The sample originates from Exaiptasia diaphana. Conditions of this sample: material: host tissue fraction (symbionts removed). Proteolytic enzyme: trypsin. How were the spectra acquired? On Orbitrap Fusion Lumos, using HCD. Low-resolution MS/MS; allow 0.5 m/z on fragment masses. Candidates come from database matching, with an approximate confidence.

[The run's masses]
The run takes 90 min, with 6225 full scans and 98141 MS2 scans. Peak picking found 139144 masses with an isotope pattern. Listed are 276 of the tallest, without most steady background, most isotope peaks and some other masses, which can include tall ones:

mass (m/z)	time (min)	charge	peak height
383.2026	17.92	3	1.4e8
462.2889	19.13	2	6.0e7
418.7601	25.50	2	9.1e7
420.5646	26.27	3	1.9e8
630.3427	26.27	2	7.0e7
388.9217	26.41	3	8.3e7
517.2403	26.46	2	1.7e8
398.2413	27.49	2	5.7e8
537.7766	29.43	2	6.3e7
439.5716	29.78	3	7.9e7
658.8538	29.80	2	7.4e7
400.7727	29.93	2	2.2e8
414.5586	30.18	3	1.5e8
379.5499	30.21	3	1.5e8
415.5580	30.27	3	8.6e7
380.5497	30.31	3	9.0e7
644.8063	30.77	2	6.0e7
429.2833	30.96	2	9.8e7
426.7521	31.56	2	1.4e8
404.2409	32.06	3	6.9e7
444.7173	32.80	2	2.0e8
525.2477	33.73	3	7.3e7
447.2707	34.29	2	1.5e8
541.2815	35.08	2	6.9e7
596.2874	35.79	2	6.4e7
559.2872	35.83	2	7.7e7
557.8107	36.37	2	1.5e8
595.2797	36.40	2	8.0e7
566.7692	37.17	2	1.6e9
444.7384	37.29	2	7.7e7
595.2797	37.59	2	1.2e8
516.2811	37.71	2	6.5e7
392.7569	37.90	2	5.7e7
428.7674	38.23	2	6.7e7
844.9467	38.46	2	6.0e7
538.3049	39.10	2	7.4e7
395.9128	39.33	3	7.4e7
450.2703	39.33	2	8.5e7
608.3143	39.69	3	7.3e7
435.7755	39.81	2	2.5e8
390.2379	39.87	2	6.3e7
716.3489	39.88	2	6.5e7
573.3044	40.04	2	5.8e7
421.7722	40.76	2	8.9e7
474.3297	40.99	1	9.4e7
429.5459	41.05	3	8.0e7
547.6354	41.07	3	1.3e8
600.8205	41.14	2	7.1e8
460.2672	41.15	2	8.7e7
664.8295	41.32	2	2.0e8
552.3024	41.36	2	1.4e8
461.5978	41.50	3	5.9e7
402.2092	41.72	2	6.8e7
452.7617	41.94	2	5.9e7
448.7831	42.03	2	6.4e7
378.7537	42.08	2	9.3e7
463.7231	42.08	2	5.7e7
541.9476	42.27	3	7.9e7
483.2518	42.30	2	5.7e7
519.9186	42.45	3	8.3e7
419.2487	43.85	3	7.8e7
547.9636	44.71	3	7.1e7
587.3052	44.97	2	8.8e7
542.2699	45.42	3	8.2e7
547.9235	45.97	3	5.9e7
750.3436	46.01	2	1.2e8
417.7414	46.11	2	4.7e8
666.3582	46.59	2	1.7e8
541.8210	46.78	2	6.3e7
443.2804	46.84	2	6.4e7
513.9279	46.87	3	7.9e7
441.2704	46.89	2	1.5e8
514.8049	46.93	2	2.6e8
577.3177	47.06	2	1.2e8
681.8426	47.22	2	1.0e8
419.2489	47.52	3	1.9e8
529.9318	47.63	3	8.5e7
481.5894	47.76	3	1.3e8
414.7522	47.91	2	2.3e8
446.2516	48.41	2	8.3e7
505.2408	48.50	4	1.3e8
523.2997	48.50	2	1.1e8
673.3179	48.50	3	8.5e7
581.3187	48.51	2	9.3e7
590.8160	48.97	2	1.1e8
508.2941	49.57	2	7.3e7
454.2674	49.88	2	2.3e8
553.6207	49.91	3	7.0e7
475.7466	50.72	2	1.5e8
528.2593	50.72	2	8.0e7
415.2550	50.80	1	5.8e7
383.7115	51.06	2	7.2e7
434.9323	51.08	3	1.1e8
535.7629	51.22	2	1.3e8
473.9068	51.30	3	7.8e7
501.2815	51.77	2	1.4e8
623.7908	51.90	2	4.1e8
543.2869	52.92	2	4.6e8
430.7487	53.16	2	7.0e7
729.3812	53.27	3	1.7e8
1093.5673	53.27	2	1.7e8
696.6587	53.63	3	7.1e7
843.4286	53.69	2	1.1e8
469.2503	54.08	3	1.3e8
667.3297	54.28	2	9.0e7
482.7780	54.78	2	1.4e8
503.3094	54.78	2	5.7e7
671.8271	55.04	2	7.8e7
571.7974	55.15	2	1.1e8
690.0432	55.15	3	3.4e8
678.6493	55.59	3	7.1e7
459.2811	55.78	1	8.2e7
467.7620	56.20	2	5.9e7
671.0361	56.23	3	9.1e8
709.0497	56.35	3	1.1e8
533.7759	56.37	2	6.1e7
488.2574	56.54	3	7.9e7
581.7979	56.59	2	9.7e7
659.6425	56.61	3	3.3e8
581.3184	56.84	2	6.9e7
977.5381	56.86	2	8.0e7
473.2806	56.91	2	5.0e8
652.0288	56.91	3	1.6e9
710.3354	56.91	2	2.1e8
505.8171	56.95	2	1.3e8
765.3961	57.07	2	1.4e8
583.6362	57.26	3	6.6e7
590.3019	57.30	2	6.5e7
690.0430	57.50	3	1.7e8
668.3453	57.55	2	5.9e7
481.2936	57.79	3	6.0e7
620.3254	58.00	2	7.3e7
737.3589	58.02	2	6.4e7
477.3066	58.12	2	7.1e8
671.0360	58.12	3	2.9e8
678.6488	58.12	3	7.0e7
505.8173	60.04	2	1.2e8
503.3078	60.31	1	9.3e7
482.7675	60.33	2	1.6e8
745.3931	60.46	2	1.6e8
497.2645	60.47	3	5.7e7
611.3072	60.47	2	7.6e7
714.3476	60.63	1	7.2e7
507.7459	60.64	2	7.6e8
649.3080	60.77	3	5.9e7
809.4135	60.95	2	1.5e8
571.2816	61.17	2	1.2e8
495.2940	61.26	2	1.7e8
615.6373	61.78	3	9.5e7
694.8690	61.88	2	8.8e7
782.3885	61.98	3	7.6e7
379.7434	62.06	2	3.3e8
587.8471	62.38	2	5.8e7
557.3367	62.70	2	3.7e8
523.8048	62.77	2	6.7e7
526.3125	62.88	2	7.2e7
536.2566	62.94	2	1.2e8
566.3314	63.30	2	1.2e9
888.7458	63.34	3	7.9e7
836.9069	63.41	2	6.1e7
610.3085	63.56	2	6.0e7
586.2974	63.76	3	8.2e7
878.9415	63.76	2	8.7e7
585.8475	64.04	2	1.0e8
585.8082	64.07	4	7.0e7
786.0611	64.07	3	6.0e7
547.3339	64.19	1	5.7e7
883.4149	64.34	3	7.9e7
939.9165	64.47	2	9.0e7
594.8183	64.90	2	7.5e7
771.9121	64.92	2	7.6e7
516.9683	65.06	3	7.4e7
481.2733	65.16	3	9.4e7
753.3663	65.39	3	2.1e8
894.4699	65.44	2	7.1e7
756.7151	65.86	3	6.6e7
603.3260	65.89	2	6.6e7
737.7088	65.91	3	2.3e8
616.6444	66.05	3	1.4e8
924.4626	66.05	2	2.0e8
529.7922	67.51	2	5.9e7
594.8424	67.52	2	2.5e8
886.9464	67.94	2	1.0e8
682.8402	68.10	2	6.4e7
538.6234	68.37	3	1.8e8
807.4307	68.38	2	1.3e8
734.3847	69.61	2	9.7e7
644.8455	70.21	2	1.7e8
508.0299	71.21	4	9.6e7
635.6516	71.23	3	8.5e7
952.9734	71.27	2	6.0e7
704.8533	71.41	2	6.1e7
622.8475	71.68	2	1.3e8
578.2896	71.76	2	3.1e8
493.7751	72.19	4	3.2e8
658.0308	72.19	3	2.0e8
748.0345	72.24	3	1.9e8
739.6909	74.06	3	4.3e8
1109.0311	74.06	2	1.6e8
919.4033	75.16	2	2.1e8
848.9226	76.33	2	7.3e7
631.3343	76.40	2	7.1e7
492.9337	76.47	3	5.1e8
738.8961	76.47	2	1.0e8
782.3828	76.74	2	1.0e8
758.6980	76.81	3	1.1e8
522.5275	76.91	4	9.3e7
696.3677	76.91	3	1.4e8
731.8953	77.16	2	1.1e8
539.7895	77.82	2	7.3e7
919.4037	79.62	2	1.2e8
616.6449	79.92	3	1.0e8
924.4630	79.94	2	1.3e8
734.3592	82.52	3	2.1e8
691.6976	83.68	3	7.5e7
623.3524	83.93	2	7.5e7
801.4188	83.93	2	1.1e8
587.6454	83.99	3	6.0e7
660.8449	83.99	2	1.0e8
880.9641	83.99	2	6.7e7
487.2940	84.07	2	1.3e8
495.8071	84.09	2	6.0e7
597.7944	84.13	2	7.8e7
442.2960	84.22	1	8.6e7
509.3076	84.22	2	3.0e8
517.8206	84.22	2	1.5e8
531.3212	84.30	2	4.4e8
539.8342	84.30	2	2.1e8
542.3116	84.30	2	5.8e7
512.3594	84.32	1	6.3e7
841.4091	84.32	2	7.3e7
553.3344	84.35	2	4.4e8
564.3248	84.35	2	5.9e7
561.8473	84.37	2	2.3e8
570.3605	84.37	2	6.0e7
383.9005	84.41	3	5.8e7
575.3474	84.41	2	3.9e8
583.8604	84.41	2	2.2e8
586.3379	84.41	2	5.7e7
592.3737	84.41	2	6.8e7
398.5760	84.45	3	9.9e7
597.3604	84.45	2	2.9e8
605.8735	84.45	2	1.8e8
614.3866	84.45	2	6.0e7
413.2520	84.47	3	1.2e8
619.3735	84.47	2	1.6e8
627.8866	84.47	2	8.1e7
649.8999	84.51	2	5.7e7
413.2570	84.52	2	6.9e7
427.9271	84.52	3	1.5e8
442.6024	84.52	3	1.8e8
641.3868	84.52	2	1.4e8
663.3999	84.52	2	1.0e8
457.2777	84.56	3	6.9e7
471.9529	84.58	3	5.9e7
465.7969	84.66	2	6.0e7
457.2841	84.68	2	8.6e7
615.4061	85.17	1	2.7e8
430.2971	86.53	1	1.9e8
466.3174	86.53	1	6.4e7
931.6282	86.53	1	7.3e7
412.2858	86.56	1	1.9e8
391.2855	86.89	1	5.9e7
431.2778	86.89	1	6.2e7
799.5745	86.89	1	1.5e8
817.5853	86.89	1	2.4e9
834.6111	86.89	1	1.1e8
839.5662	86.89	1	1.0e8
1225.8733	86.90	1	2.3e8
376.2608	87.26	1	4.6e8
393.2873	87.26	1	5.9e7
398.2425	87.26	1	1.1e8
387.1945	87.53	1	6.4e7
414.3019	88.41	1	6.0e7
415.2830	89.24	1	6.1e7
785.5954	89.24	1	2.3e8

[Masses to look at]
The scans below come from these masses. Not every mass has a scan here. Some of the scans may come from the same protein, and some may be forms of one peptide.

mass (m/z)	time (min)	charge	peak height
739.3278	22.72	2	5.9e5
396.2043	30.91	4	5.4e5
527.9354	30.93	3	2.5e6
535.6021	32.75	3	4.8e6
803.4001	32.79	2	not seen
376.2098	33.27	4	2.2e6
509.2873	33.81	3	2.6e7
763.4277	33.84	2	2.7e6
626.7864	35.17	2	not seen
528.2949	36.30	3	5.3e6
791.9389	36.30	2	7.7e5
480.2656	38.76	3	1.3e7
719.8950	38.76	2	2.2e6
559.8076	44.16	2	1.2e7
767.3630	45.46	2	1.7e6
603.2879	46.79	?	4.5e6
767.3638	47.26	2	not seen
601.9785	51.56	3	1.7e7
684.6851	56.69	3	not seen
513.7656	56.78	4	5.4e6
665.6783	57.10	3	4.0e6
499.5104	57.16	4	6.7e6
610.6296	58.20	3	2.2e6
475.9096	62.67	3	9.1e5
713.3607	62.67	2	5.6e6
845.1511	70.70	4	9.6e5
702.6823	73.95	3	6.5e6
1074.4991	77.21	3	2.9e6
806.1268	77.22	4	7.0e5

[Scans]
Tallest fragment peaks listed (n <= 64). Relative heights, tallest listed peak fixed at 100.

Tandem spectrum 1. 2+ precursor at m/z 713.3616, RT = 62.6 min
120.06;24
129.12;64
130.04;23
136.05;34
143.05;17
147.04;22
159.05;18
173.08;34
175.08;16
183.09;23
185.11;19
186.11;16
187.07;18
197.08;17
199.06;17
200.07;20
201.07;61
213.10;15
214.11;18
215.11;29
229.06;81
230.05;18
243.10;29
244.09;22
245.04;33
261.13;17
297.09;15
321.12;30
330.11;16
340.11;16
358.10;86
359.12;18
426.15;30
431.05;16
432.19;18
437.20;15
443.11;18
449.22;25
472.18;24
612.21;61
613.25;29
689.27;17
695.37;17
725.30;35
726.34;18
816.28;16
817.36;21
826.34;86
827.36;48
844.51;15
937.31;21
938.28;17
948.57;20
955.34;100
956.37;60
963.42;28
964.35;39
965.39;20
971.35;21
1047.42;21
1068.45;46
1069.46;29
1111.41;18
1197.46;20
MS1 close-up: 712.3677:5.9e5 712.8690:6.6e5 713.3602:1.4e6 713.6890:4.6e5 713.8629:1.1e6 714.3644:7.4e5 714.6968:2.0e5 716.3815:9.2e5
Assigned peaks:
- 147.04: y1 +K
- 321.12: y3 +SS
- 449.22: y4 +Q
- 612.21: y5 +Y
- 725.30: y6 +L
- 826.34: y7 +T
- 955.34: y8 +E
- 1068.45: y9 +L
- 1197.46: y10 +E
- 229.06: b2 +LD
- 358.10: b3 +E
- 129.12: y1-H2O
- 340.11: b3-H2O
- 201.07: a2
- 330.11: a3
- 443.11: a4
- 136.05: imm Y
- 359.12: b3 13C
- 613.25: y5 13C
- 726.34: y6 13C
- 827.36: y7 13C
- 956.37: y8 13C
- 1069.46: y9 13C
Proposed peptide: LDELETLYQSSK, 99%
From: Uncharacterized protein (A0A913XQA7)

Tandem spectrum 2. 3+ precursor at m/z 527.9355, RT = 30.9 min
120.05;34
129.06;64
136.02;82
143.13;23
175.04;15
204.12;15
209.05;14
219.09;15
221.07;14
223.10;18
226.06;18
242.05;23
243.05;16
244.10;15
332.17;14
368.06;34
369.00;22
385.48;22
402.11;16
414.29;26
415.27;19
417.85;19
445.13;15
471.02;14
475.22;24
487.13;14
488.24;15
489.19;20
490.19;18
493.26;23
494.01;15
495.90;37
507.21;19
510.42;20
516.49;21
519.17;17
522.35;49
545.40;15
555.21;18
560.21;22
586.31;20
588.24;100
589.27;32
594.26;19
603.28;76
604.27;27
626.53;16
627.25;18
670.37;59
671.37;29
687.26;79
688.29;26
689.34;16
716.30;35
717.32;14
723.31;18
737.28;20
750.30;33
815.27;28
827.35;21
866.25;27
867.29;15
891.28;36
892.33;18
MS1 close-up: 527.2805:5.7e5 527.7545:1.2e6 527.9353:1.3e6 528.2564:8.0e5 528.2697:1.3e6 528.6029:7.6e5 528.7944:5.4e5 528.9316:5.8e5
Assigned peaks:
- 402.11: y3 +VRK
- 489.19: y4 +S
- 603.28: y5 +N
- 716.30: y6 +I
- 545.40: y9^2+ +EDE
- 670.37: y11^2+ +SY
- 493.26: b4
- 737.28: b6 +ED
- 866.25: b7 +E
- 129.06: y1-H2O
- 586.31: y5-NH3
- 226.06: b2-NH3
- 475.22: b4-H2O
- 136.02: imm Y
- 604.27: y5 13C
- 717.32: y6 13C
- 867.29: b7 13C
Proposed peptide: NKSYEDEINSVRK, 99%
From: Uncharacterized protein (A0A913XQA7)

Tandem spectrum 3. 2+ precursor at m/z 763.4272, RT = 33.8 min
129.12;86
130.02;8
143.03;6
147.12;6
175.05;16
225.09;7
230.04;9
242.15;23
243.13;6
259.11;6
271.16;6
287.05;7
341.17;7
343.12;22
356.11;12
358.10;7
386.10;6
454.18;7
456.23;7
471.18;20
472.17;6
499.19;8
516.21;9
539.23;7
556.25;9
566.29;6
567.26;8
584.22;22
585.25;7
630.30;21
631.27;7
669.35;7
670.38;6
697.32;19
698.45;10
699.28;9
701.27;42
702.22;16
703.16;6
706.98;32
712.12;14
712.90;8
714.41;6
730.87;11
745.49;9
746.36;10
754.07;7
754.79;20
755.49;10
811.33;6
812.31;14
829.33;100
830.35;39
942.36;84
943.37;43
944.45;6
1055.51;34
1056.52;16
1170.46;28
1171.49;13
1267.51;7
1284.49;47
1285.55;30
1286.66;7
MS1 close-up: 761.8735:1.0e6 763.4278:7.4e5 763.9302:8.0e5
Assigned peaks:
- 175.05: y1 +R
- 516.21: y4 +NQV
- 630.30: y5 +N
- 701.27: y6 +A
- 829.33: y7 +Q
- 942.36: y8 +I
- 1055.51: y9 +L
- 1170.46: y10 +D
- 1284.49: y11 +N
- 706.98: y12^2+ +K
- 242.15: b2 +LK
- 356.11: b3 +N
- 471.18: b4 +D
- 584.22: b5 +L
- 697.32: b6 +I
- 499.19: y4-NH3
- 811.33: y7-H2O
- 812.31: y7-NH3
- 1267.51: y11-NH3
- 225.09: b2-NH3
- 454.18: b4-NH3
- 566.29: b5-H2O
- 567.26: b5-NH3
- 556.25: a5
- 669.35: a6
- 472.17: b4 13C
- 585.25: b5 13C
- 631.27: y5 13C
- 698.45: b6 13C
- 702.22: y6 13C
- 830.35: y7 13C
- 943.37: y8 13C
- 1056.52: y9 13C
- 1171.49: y10 13C
- 1285.55: y11 13C
Proposed peptide: LKNDLIQANNQVR, 99%
From: Uncharacterized protein (A0A913XQA7)

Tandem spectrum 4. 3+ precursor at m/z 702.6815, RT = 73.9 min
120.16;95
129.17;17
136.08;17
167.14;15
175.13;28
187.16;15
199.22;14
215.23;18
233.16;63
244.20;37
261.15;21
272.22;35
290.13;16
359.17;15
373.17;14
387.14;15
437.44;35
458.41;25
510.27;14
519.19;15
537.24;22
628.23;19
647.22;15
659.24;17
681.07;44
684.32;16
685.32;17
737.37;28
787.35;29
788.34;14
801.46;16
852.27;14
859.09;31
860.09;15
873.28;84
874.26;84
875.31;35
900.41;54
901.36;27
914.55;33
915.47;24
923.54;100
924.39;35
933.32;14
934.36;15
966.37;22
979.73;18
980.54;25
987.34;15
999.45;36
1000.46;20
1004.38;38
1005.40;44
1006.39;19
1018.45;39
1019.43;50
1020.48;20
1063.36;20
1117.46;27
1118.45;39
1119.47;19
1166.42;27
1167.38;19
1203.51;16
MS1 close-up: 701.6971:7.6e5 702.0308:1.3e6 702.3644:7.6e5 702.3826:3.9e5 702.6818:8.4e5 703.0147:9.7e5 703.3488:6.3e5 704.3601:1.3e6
Assigned peaks:
- 175.13: y1 +R
- 537.24: y4 +SFQ
- 737.37: y6 +SL
- 852.27: y7 +D
- 1166.42: y10 +SLN
- 681.07: y11^2+ +H(cam)
- 801.46: y13^2+ +QL
- 859.09: y14^2+ +D
- 923.54: y15^2+ +E
- 261.15: b2 +FL
- 628.23: b10^2+
- 685.32: b11^2+ +D
- 519.19: y4-H2O
- 233.16: a2
- 966.37: y8 or b16^2+
- 120.16: imm F
- 1167.38: y10 13C
Proposed peptide: FLEDQLH(cam)SLNDSLSFQR, 85%
From: Uncharacterized protein (A0A913XQA7)

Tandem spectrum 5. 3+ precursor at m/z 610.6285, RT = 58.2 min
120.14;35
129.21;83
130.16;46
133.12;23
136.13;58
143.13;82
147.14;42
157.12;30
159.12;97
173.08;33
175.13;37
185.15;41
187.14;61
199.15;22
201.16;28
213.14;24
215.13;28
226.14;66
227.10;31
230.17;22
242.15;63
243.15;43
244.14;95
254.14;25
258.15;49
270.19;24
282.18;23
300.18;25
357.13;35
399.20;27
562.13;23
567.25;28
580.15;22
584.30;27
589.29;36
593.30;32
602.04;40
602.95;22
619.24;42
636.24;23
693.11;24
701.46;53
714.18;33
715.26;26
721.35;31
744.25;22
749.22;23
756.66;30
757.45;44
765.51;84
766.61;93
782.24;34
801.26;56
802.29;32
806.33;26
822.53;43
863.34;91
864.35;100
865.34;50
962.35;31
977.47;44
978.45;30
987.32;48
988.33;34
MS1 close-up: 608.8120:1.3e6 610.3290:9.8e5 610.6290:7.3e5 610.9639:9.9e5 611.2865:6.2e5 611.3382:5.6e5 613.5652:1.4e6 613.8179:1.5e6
Assigned peaks:
- 147.14: y1 +K
- 567.25: y4 +YEQ
- 801.26: y6 +SF
- 987.32: y7 +W
- 701.46: y11^2+
- 822.53: y13^2+ +IE
- 187.14: b2 +DA
- 300.18: b3 +I
- 215.13: b4^2+ +E
- 282.18: b3-H2O
- 714.18: y5 or b12^2+
- 120.14: imm F
- 136.13: imm Y
- 159.12: imm W
- 802.29: y6 13C
- 988.33: y7 13C
Proposed peptide: DAIEATNKWSFYEQK, 99%
From: Uncharacterized protein (A0A913XQA7)

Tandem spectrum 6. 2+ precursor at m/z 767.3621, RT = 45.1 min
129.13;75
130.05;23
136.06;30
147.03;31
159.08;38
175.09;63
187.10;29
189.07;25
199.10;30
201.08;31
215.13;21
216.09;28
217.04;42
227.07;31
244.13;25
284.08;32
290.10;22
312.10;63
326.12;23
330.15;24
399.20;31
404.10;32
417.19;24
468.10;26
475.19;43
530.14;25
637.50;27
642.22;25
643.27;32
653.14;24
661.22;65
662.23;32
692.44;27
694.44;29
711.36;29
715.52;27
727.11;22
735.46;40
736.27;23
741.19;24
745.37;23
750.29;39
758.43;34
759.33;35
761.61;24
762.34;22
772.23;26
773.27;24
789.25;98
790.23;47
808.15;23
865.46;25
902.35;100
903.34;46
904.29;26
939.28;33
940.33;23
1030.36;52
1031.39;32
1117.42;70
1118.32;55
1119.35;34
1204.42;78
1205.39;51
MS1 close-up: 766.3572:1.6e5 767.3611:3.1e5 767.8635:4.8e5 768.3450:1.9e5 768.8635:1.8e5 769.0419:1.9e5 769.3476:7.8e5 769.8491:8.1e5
Assigned peaks:
- 175.09: y1 +R
- 290.10: y2 +D
- 404.10: y3 +N
- 475.19: y4 +A
- 661.22: y5 +E(cam)
- 789.25: y6 +Q
- 902.35: y7 +L
- 1030.36: y8 +Q
- 1117.42: y9 +S
- 1204.42: y10 +S
- 217.04: b2 +DT
- 330.15: b3 +L
- 417.19: b4 +S
- 745.37: b7 +SQL
- 772.23: y6-NH3
- 199.10: b2-H2O
- 312.10: b3-H2O
- 399.20: b4-H2O
- 189.07: a2
- 758.43: p-H2O^2+
- 662.23: y5 13C
- 790.23: y6 13C
- 903.34: y7 13C
- 1031.39: y8 13C
- 1118.32: y9 13C
- 1205.39: y10 13C
Proposed peptide: DTLSSQLQE(cam)ANDR, 90%
From: Uncharacterized protein (A0A913XQA7)

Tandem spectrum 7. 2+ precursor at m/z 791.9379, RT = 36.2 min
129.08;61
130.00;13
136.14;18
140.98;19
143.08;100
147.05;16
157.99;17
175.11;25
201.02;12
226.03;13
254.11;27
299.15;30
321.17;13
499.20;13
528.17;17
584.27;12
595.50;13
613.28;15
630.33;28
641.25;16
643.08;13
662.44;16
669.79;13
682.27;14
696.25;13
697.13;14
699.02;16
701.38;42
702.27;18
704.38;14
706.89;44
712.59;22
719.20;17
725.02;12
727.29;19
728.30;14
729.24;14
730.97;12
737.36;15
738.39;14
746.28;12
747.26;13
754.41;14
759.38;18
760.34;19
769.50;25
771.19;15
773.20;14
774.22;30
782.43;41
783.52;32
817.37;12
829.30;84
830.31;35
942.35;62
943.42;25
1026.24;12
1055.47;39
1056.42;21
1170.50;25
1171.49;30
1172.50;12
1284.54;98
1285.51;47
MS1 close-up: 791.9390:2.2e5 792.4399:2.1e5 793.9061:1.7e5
Relative to scan 3, this peptide measures about 57.02 Da heavier. Shared peaks include scan 3's y5, y6, y7, y8, y9, y10, y11 and y12^2+. Moved by the same mass: scan 3's b2 to 299.15, b4 to 528.17, b5 to 641.25, b6 to 754.41.
Assigned peaks:
- 175.11: y1 +R
- 630.33: y5
- 701.38: y6 +A
- 829.30: y7 +Q
- 942.35: y8 +I
- 1055.47: y9 +L
- 1170.50: y10 +D
- 1284.54: y11 +N
- 706.89: y12^2+ +K
- 299.15: b2 +(cam)-LK
- 528.17: b4 +ND
- 641.25: b5 +L
- 754.41: b6 +I
- 157.99: y1-NH3
- 499.20: y4-NH3
- 737.36: b6-NH3
- 143.08: a1
- 613.28: a5 or y5-NH3
- 702.27: y6 13C
- 830.31: y7 13C
- 943.42: y8 13C
- 1056.42: y9 13C
- 1285.51: y11 13C
Proposed peptide: (cam)-LKNDLIQANNQVR, 85%
From: Uncharacterized protein (A0A913XQA7)

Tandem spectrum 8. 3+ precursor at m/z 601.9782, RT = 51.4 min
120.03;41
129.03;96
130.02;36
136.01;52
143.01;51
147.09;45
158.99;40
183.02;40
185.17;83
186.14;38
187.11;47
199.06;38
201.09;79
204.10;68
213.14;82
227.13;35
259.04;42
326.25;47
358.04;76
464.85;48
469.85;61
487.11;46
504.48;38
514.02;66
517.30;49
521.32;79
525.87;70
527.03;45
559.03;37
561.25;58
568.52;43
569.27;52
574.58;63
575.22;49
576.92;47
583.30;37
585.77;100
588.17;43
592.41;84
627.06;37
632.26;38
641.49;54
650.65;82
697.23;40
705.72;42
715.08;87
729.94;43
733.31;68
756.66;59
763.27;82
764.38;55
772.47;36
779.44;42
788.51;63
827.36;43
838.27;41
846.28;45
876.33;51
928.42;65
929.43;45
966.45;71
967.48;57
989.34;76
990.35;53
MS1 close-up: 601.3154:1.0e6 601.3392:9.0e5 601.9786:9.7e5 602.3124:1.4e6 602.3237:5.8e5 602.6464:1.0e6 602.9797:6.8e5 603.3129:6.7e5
Assigned peaks:
- 147.09: y1 +K
- 204.10: y2 +G
- 827.36: y8
- 928.42: y9 +T
- 464.85: y9^2+
- 521.32: y10^2+ +L
- 585.77: y11^2+ +E
- 650.65: y12^2+ +E
- 715.08: y13^2+ +E
- 788.51: y14^2+ +M(ox)
- 838.27: y15^2+ +V
- 763.27: b6
- 876.33: b7 +L
- 201.09: a2
- 929.43: y9 13C
Proposed peptide: EVM(ox)EEELTSLRPAVGK, 99%
From: Uncharacterized protein (A0A913XQA7)

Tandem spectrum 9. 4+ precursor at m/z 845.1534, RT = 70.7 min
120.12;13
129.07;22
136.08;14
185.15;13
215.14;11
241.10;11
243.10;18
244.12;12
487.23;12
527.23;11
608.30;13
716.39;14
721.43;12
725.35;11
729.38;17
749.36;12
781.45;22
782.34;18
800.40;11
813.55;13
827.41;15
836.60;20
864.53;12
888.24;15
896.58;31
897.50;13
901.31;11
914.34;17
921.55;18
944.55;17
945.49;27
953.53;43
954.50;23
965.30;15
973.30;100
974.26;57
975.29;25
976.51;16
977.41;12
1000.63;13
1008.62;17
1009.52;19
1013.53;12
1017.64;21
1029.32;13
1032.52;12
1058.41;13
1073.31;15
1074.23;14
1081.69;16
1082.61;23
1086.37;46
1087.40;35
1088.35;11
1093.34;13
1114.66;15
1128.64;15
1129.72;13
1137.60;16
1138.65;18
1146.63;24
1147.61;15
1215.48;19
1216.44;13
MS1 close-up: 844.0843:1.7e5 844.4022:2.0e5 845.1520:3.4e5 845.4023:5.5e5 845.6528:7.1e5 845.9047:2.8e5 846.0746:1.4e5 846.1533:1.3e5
Assigned peaks:
- 608.30: y5
- 721.43: y6 +L
- 965.30: y8 +DE
- 1093.34: y9 +K
- 781.45: y13^2+
- 896.58: y15^2+ +TE
- 953.53: y16^2+ +N
- 1017.64: y17^2+ +Q
- 1146.63: y19^2+ +EE
- 527.23: b4
- 729.38: b6 +SD
- 973.30: b8 +DE
- 487.23: b8^2+
- 1215.48: b10 +IE
- 1029.32: b17^2+
- 129.07: a1
- 1086.37: b9 or b18^2+
- 974.26: b8 13C
- 1216.44: b10 13C
Proposed peptide: RLEQSDDEIEEQNTEIQNLKDELTM(ox)GQR, 99%
From: Uncharacterized protein (A0A913XQA7)

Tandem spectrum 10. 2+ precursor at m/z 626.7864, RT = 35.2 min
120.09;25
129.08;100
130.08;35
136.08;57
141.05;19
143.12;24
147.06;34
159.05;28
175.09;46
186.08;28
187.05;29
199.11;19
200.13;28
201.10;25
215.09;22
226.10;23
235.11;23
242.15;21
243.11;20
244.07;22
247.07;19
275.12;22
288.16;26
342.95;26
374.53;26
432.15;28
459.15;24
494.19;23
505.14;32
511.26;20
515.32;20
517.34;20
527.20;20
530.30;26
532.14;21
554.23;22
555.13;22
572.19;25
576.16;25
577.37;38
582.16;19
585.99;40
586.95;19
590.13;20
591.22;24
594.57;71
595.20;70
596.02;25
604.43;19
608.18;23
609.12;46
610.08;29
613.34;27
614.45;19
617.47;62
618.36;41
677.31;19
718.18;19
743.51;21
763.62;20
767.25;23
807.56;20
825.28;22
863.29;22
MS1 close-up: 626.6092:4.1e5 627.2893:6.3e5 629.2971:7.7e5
Assigned peaks:
- 175.09: y1 +R
- 288.16: y2 +L
- 530.30: y4 +NK
- 677.31: y5 +M(ox)
- 863.29: y7 +DA
- 275.12: b2 +(pyro)-QY
- 505.14: b4 +DD
- 576.16: b5 +A
- 247.07: a2
- 617.47: p-H2O^2+
- 136.08: imm Y
Proposed peptide: (pyro)-QYDDAM(ox)NKLR, 70%
From: Uncharacterized protein (A0A913XQA7), if the peptide is right

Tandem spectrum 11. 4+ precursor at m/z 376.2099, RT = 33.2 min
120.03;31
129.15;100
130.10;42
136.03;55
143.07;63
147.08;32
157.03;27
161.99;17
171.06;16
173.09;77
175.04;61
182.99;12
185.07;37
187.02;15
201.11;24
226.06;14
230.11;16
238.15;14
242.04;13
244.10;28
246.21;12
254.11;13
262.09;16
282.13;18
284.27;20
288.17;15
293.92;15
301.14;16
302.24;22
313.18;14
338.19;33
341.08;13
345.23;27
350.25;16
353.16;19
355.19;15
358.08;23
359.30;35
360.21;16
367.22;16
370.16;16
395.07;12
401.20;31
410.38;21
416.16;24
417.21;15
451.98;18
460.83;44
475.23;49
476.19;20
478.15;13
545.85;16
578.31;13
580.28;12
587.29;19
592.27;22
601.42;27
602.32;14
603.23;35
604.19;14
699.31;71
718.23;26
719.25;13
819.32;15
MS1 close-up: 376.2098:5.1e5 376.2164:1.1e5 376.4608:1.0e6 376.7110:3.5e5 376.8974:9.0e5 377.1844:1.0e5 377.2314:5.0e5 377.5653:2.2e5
Assigned peaks:
- 175.04: y1 +R
- 338.19: y2 +Y
- 475.23: y3 +H
- 603.23: y4 +K
- 302.24: y4^2+
- 718.23: y5 +D
- 819.32: y6 +T
- 410.38: y6^2+
- 460.83: y7^2+ +T
- 545.85: y9^2+ +GL
- 185.07: b2 +LA
- 157.03: a2 or y1-H2O
- 136.03: imm Y
- 476.19: y3 13C
- 604.19: y4 13C
- 719.25: y5 13C
Proposed peptide: LAVQGLTTDKHYR, 99%
From: Uncharacterized protein (A0A913XQA7)

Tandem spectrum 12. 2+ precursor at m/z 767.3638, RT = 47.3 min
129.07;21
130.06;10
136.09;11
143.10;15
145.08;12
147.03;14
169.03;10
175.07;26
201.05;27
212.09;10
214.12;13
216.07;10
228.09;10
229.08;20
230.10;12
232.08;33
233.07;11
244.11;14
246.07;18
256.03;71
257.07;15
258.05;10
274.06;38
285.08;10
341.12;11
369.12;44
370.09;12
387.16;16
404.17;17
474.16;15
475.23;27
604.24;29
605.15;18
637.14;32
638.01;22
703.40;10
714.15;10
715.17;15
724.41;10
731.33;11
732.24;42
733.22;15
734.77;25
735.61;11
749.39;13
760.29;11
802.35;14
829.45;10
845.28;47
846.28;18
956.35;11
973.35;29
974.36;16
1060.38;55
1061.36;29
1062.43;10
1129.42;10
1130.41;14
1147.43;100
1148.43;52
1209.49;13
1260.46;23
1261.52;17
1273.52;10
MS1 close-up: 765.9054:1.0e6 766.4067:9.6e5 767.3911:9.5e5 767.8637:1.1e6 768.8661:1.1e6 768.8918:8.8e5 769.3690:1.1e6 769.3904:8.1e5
Same precursor as scan 6, but 2 min later. A modification may sit on another residue here, which would move the fragments between the two sites. The peaks in common include scan 6's y1, y3 and y4.
Assigned peaks:
- 175.07: y1 +R
- 404.17: y3 +ND
- 475.23: y4 +A
- 604.24: y5 +E
- 732.24: y6 +Q
- 845.28: y7 +L
- 973.35: y8 +Q
- 1060.38: y9 +S
- 1147.43: y10 +S
- 1260.46: y11 +L
- 274.06: b2 +(cam)-DT
- 387.16: b3 +L
- 474.16: b4 +S
- 802.35: b7 +SQL
- 1130.41: b10 +QEA
- 715.17: y6-NH3
- 956.35: y8-NH3
- 1129.42: y10-H2O
- 256.03: b2-H2O
- 369.12: b3-H2O
- 145.08: a1
- 246.07: a2
- 370.09: b3-H2O 13C
- 733.22: y6 13C
- 846.28: y7 13C
- 974.36: y8 13C
- 1061.36: y9 13C
- 1148.43: y10 13C
- 1261.52: y11 13C
Proposed peptide: (cam)-DTLSSQLQEANDR, 50% / D(cam)TLSSQLQEANDR, 20%
From: Uncharacterized protein (A0A913XQA7), if the peptide is right

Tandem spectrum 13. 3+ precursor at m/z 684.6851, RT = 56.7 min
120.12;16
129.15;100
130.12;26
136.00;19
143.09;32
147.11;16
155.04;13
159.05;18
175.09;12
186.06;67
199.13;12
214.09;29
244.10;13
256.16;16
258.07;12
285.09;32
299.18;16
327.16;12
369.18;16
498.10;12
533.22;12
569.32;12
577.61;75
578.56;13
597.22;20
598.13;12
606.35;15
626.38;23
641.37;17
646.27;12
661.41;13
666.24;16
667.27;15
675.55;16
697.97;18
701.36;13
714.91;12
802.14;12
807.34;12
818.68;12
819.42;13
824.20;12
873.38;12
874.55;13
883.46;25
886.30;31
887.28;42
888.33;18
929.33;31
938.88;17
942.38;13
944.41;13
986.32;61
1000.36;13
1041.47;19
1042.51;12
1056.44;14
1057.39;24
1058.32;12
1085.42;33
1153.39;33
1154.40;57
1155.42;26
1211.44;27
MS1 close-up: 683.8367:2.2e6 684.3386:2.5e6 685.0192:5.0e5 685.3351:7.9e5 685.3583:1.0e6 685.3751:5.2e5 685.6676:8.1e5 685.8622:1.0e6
Assigned peaks:
- 175.09: y1 +R
- 369.18: y2 +H(cam)
- 498.10: y3 +E
- 597.22: y4 +V
- 299.18: y4^2+
- 824.20: y6 +NI
- 1153.39: y9 +AEE
- 577.61: y9^2+
- 641.37: y10^2+ +K
- 697.97: y11^2+ +L
- 883.46: y14^2+ +EEI
- 159.05: b2 +AS
- 807.34: y6-NH3
Proposed peptide: ASQEEILKAEENIVEH(cam)R, 90%
From: Uncharacterized protein (A0A913XQA7)

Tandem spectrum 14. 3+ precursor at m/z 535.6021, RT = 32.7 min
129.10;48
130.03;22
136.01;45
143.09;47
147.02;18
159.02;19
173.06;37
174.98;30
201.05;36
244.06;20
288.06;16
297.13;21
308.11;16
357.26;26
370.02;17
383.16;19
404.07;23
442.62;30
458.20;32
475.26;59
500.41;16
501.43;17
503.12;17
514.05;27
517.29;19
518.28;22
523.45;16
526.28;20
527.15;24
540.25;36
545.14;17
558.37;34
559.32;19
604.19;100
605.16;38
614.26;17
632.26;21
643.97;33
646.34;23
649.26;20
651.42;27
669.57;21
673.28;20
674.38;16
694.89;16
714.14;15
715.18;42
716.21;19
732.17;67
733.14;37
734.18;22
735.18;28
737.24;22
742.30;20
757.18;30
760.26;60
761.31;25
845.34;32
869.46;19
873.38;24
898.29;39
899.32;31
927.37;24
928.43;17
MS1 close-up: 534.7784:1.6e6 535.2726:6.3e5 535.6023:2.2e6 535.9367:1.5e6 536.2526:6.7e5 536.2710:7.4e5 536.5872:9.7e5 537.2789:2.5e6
Against scan 6, the neutral mass is about 71.07 Da heavier. Shared peaks include scan 6's y1, y3 and y4. Moved by the same mass: scan 6's y5 to 732.17 (y6 here).
Assigned peaks:
- 174.98: y1 +R
- 404.07: y3 +ND
- 475.26: y4 +A
- 604.19: y5 +E
- 732.17: y6 +Q
- 845.34: y7 +L
- 244.06: b2 +KD
- 173.06: b3^2+ +T
- 458.20: b4 +L
- 545.14: b5 +S
- 632.26: b6 +S
- 760.26: b7 +Q
- 873.38: b8 +L
- 501.43: b9^2+ +Q
- 527.15: b5-H2O
- 614.26: b6-H2O
- 605.16: y5 13C
- 733.14: y6 13C
- 761.31: b7 13C
Proposed peptide: KDTLSSQLQEANDR, 99%
From: Uncharacterized protein (A0A913XQA7)

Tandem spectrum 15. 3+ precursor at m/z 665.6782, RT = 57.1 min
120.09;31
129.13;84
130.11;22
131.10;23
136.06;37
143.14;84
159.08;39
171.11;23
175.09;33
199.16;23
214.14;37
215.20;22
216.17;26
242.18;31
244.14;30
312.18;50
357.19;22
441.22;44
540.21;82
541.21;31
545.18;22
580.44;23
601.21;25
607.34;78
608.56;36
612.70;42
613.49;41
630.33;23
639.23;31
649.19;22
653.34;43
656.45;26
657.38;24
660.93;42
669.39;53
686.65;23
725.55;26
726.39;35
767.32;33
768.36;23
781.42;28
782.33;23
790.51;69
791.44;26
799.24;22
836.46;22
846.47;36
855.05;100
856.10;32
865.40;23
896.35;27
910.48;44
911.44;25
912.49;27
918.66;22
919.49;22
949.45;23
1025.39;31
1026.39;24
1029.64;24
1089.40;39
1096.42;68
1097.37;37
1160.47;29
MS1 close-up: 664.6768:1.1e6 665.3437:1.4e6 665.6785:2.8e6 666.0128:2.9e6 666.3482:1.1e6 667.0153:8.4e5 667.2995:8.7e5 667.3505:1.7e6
Compared with scan 13, the neutral mass is about 57.02 Da lighter. Recurring here: that scan's b2 and y1. Shifted by that mass: that scan's y2 to 312.18, y3 to 441.22, y4 to 540.21, y6 to 767.32, y9 to 1096.42.
Assigned peaks:
- 175.09: y1 +R
- 312.18: y2 +H
- 441.22: y3 +E
- 540.21: y4 +V
- 653.34: y5 +I
- 767.32: y6 +N
- 896.35: y7 +E
- 1025.39: y8 +E
- 1096.42: y9 +A
- 612.70: y10^2+ +K
- 669.39: y11^2+ +L
- 726.39: y12^2+ +I
- 790.51: y13^2+ +E
- 855.05: y14^2+ +E
- 159.08: b2 +AS
- 545.18: b5 +QEE
- 781.42: y13-H2O^2+
- 131.10: a2
- 630.33: a6
- 541.21: y4 13C
- 1026.39: y8 13C
- 1097.37: y9 13C
Proposed peptide: ASQEEILKAEENIVEHR, 99%
From: Uncharacterized protein (A0A913XQA7)

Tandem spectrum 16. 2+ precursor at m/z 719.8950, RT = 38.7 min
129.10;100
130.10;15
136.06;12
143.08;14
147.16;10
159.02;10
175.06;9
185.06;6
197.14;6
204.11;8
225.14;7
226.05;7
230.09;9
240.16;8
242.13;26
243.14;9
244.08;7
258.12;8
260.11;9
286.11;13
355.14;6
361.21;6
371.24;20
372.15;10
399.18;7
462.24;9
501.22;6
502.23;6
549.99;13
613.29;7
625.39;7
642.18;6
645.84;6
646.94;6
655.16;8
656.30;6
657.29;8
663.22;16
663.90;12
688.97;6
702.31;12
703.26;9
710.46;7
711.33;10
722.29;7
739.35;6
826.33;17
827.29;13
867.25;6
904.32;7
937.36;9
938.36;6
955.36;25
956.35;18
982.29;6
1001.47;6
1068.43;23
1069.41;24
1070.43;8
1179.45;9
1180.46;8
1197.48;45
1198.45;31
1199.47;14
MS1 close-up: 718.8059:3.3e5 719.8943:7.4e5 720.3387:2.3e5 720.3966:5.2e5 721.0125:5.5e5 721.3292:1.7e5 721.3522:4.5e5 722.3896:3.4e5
Assigned peaks:
- 147.16: y1 +K
- 260.11: y2 +L
- 361.21: y3 +T
- 462.24: y4 +T
- 625.39: y5 +Y
- 739.35: y6 +N
- 826.33: y7 +S
- 955.36: y8 +E
- 1068.43: y9 +I
- 1197.48: y10 +E
- 663.22: y11^2+ +K
- 242.13: b2 +LK
- 371.24: b3 +E
- 613.29: b5 +IE
- 1179.45: b10
- 129.10: y1-H2O
- 722.29: y6-NH3
- 937.36: y8-H2O
- 225.14: b2-NH3
- 136.06: imm Y
- 956.35: y8 13C
- 1198.45: y10 13C
Proposed peptide: LKEIESNYTTLK, 99%
From: Uncharacterized protein (A0A913XQA7)

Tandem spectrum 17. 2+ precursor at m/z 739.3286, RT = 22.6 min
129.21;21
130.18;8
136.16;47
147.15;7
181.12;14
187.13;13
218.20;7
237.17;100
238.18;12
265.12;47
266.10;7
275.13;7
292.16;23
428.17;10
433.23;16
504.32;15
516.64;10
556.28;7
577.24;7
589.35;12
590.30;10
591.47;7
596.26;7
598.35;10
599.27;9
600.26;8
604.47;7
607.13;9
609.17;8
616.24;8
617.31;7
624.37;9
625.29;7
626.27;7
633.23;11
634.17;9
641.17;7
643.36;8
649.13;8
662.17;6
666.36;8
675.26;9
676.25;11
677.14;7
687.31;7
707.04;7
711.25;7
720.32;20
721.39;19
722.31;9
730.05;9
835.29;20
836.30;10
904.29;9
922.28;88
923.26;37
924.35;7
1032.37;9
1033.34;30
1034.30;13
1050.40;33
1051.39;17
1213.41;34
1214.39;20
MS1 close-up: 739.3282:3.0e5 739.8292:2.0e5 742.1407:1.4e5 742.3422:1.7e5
Assigned peaks:
- 147.15: y1 +K
- 218.20: y2 +A
- 433.23: y4 +SQ
- 504.32: y5 +A
- 633.23: y6 +E
- 720.32: y7 +S
- 835.29: y8 +D
- 922.28: y9 +S
- 1050.40: y10 +Q
- 1213.41: y11 +Y
- 607.13: y11^2+
- 265.12: b2 +TY
- 428.17: b3 +Y
- 556.28: b4 +Q
- 643.36: b5 +S
- 616.24: y6-NH3
- 904.29: y9-H2O
- 1032.37: y10-H2O
- 1033.34: y10-NH3
- 598.35: y11-H2O^2+
- 237.17: a2
- 136.16: imm Y
- 836.30: y8 13C
- 923.26: y9 13C
- 1034.30: y10-NH3 13C
- 1051.39: y10 13C
- 1214.39: y11 13C
Proposed peptide: TYYQSDSEASQAK, 99%
From: Uncharacterized protein (A0A913XQA7)

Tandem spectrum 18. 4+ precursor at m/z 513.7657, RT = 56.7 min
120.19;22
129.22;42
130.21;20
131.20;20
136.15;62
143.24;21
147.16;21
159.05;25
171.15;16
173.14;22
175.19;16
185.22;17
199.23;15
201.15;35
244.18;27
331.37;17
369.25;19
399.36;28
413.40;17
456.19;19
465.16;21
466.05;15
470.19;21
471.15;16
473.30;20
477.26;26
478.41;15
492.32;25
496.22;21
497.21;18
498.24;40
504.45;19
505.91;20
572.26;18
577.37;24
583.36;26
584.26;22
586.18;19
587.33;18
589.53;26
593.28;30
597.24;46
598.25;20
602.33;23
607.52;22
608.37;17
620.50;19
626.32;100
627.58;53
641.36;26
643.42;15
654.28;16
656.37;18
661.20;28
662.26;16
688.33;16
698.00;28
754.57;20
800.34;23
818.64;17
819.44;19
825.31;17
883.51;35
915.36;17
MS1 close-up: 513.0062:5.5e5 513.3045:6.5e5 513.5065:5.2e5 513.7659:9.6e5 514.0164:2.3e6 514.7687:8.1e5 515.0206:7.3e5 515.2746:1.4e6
The same neutral mass as scan 13, in a different charge state and at about the same time. The peaks in common include that scan's b2, y1, y2, y3, y4, y9^2+, y11^2+ and y14^2+.
Assigned peaks:
- 175.19: y1 +R
- 369.25: y2 +H(cam)
- 185.22: y2^2+
- 498.24: y3 +E
- 597.24: y4 +V
- 577.37: y9^2+
- 698.00: y11^2+ +LK
- 754.57: y12^2+ +I
- 883.51: y14^2+ +EE
- 159.05: b2 +AS
- 641.36: y10^2+ or b6-NH3
- 598.25: y4 13C
Proposed peptide: ASQEEILKAEENIVEH(cam)R, 90%
From: Uncharacterized protein (A0A913XQA7)

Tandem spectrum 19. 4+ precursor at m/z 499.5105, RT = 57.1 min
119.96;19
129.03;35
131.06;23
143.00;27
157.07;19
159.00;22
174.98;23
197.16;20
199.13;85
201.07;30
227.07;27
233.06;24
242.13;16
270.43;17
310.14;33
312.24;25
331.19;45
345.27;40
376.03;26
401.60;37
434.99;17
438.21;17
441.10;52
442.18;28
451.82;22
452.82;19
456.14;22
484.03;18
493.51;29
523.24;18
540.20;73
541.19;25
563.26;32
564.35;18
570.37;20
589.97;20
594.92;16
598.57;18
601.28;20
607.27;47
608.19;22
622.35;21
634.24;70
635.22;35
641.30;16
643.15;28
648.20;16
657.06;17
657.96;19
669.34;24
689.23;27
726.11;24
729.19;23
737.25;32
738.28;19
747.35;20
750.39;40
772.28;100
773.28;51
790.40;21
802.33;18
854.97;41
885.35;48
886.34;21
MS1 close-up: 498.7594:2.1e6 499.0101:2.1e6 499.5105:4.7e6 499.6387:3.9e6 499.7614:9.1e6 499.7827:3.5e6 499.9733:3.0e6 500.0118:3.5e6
Same neutral mass as scan 15, at another charge and at about the same time. Recurring here: scan 15's y1, y2, y3, y4, y11^2+, y12^2+, y13^2+ and y14^2+.
Assigned peaks:
- 174.98: y1 +R
- 312.24: y2 +H
- 441.10: y3 +E
- 540.20: y4 +V
- 669.34: y11^2+
- 726.11: y12^2+ +I
- 790.40: y13^2+ +E
- 854.97: y14^2+ +E
- 159.00: b2 +AS
- 523.24: y4-NH3
- 641.30: b6-NH3
- 131.06: a2
- 157.07: y1-H2O or y2^2+
- 541.19: y4 13C
Proposed peptide: ASQEEILKAEENIVEHR, 99%
From: Uncharacterized protein (A0A913XQA7)

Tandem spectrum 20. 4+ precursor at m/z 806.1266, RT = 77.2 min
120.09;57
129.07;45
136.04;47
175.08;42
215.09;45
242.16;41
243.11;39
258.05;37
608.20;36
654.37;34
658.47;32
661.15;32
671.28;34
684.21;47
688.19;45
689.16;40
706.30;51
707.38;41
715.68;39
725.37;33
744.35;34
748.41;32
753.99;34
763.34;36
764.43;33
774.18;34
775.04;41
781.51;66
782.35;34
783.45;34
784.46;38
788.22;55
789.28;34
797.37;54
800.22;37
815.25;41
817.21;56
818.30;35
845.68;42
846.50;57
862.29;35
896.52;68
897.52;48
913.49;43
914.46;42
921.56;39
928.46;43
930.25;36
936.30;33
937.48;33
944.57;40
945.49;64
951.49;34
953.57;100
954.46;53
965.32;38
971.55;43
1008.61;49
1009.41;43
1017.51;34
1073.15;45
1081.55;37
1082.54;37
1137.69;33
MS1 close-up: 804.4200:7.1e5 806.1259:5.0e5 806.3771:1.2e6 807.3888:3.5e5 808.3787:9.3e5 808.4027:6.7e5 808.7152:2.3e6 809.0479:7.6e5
Against scan 9, the neutral mass is about 156.11 Da lighter. Recurring here: that scan's y5, y8, y13^2+, y15^2+, y16^2+ and y17^2+. Shifted by that mass, divided by the ion's charge: that scan's b8 to 817.21 (b7 here), b17^2+ to 951.49 (b16^2+ here).
Assigned peaks:
- 175.08: y1 +R
- 608.20: y5
- 965.32: y8 +DEL
- 781.51: y13^2+
- 896.52: y15^2+ +TE
- 953.57: y16^2+ +N
- 1017.51: y17^2+ +Q
- 688.19: b6
- 817.21: b7 +E
- 930.25: b8 +I
- 951.49: b16^2+
- 1008.61: b17^2+ +N
- 215.09: a2
- 845.68: y21^3+ or y14^2+
- 818.30: b7 13C
Proposed peptide: LEQSDDEIEEQNTEIQNLKDELTM(ox)GQR, 99%
From: Uncharacterized protein (A0A913XQA7)

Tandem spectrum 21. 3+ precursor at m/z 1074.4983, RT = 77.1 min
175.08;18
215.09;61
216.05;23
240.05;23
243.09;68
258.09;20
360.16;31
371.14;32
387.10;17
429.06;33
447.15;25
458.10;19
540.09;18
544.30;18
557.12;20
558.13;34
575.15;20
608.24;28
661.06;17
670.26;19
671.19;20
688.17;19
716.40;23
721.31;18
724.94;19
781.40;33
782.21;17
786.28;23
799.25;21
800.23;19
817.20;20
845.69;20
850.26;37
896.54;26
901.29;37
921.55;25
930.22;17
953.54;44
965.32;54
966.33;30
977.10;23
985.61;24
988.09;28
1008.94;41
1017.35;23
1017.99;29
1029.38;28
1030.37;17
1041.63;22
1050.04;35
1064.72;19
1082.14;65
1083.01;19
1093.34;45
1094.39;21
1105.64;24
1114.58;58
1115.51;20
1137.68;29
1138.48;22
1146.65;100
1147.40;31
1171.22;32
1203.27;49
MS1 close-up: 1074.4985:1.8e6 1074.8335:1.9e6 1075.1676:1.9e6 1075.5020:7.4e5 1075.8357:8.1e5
Same neutral mass as scan 20, at another charge and at about the same time. Recurring here: scan 20's b8, y1, y5, y8, y13^2+, y15^2+, y16^2+ and y17^2+.
Assigned peaks:
- 175.08: y1 +R
- 360.16: y3 +GQ
- 608.24: y5 +TM(ox)
- 721.31: y6 +L
- 850.26: y7 +E
- 965.32: y8 +D
- 1093.34: y9 +K
- 724.94: y12^2+ +QNL
- 781.40: y13^2+ +I
- 896.54: y15^2+ +TE
- 953.54: y16^2+ +N
- 1017.99: y17^2+ +Q
- 1082.14: y18^2+ +E
- 1146.65: y19^2+ +E
- 1203.27: y20^2+ +I
- 243.09: b2 +LE
- 371.14: b3 +Q
- 458.10: b4 +S
- 688.17: b6 +DD
- 817.20: b7 +E
- 930.22: b8 +I
- 1137.68: y19-H2O^2+
- 670.26: b6-H2O
- 671.19: b6-NH3
- 799.25: b7-H2O
- 215.09: a2
- 845.69: y21^3+ or y14^2+
- 966.33: y8 13C
- 1094.39: y9 13C
Proposed peptide: LEQSDDEIEEQNTEIQNLKDELTM(ox)GQR, 99%
From: Uncharacterized protein (A0A913XQA7)

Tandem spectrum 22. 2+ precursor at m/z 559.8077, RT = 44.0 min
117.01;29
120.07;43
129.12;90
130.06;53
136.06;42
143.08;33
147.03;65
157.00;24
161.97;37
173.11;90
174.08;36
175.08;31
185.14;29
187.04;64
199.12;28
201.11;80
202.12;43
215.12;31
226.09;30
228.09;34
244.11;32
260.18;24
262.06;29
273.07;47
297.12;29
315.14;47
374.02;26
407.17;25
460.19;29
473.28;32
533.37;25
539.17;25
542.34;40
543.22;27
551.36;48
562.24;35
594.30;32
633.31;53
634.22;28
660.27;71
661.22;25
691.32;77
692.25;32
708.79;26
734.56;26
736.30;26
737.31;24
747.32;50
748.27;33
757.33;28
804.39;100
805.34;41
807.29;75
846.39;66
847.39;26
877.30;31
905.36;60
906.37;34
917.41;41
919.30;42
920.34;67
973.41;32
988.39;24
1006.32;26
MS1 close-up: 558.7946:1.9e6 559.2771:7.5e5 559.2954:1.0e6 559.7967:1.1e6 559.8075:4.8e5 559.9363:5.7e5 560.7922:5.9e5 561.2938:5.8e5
Assigned peaks:
- 147.03: y1 +K
- 562.24: y5
- 691.32: y6 +E
- 804.39: y7 +L
- 917.41: y8 +L
- 315.14: b3 +NSL
- 185.14: b2-NH3
- 297.12: b3-H2O
- 539.17: b5-H2O
- 692.25: y6 13C
- 805.34: y7 13C
Proposed peptide: NSLLESNLTK, 90%
From: Uncharacterized protein (A0A913XQA7)

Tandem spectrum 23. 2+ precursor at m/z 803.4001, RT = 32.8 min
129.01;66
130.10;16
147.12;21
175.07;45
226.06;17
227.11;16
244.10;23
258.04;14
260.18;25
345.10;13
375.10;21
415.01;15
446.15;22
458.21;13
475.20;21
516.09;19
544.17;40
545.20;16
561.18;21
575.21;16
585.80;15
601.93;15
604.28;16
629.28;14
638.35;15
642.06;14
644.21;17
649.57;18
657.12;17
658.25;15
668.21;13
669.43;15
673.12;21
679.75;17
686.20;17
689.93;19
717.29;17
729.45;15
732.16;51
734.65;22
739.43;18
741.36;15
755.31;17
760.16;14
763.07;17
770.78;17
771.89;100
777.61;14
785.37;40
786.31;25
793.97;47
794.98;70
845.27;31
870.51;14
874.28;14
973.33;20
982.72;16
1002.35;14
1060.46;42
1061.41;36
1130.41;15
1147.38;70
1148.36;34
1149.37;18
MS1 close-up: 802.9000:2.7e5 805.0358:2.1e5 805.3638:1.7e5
Assigned peaks:
- 175.07: y1 +R
- 475.20: y4 +AND
- 732.16: y6 +QE
- 845.27: y7 +L
- 973.33: y8 +Q
- 1060.46: y9 +S
- 1147.38: y10 +S
- 244.10: b2 +KD
- 345.10: b3 +T
- 458.21: b4 +L
- 760.16: b7 +SSQ
- 1130.41: b10 +LQE
- 226.06: b2-H2O
- 604.28: y5 or a6
- 793.97: p-H2O^2+
- 1061.41: y9 13C
- 1148.36: y10 13C
Proposed peptide: KDTLSSQLQEANDR with an M+1 precursor, 99%
From: Uncharacterized protein (A0A913XQA7)

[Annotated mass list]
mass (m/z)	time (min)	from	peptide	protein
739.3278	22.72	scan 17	TYYQSDSEASQAK	Uncharacterized protein (A0A913XQA7)
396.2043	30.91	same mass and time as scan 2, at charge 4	NKSYEDEINSVRK	Uncharacterized protein (A0A913XQA7)
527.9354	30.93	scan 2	NKSYEDEINSVRK	Uncharacterized protein (A0A913XQA7)
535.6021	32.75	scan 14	KDTLSSQLQEANDR	Uncharacterized protein (A0A913XQA7)
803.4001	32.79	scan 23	KDTLSSQLQEANDR with an M+1 precursor	Uncharacterized protein (A0A913XQA7)
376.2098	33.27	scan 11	LAVQGLTTDKHYR	Uncharacterized protein (A0A913XQA7)
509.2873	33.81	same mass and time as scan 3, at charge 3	LKNDLIQANNQVR	Uncharacterized protein (A0A913XQA7)
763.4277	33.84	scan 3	LKNDLIQANNQVR	Uncharacterized protein (A0A913XQA7)
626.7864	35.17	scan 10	(pyro)-QYDDAM(ox)NKLR (uncertain)	Uncharacterized protein (A0A913XQA7), if the peptide is right
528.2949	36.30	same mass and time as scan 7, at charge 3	(cam)-LKNDLIQANNQVR	Uncharacterized protein (A0A913XQA7)
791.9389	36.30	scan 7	(cam)-LKNDLIQANNQVR	Uncharacterized protein (A0A913XQA7)
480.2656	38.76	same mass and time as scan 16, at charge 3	LKEIESNYTTLK	Uncharacterized protein (A0A913XQA7)
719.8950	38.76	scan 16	LKEIESNYTTLK	Uncharacterized protein (A0A913XQA7)
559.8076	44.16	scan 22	NSLLESNLTK	Uncharacterized protein (A0A913XQA7)
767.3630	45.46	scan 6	DTLSSQLQE(cam)ANDR	Uncharacterized protein (A0A913XQA7)
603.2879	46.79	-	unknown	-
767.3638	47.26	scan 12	(cam)-DTLSSQLQEANDR (uncertain)	Uncharacterized protein (A0A913XQA7), if the peptide is right
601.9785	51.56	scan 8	EVM(ox)EEELTSLRPAVGK	Uncharacterized protein (A0A913XQA7)
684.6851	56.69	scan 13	ASQEEILKAEENIVEH(cam)R	Uncharacterized protein (A0A913XQA7)
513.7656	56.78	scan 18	ASQEEILKAEENIVEH(cam)R	Uncharacterized protein (A0A913XQA7)
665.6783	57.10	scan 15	ASQEEILKAEENIVEHR	Uncharacterized protein (A0A913XQA7)
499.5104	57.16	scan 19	ASQEEILKAEENIVEHR	Uncharacterized protein (A0A913XQA7)
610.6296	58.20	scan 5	DAIEATNKWSFYEQK	Uncharacterized protein (A0A913XQA7)
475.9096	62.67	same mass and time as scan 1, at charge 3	LDELETLYQSSK	Uncharacterized protein (A0A913XQA7)
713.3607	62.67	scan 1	LDELETLYQSSK	Uncharacterized protein (A0A913XQA7)
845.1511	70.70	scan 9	RLEQSDDEIEEQNTEIQNLKDELTM(ox)GQR	Uncharacterized protein (A0A913XQA7)
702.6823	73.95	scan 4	FLEDQLH(cam)SLNDSLSFQR	Uncharacterized protein (A0A913XQA7)
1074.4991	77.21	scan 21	LEQSDDEIEEQNTEIQNLKDELTM(ox)GQR	Uncharacterized protein (A0A913XQA7)
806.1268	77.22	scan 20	LEQSDDEIEEQNTEIQNLKDELTM(ox)GQR	Uncharacterized protein (A0A913XQA7)

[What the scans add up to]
- Scans 1, 2, 3, 4, 5, 6, 7, 8, 9, 11, 13, 14, 15, 16, 17, 18, 19, 20, 21, 22 and 23: 15 peptides of Uncharacterized protein (A0A913XQA7). These scans cover residues 746-761, 773-786, 914-926, 930-942, 955-966, 969-981, 1038-1049, 1114-1128, 1152-1181, 1194-1210, 1221-1230 and 1275-1302 of its 2799 residues. Scans 10 and 12 may belong here too.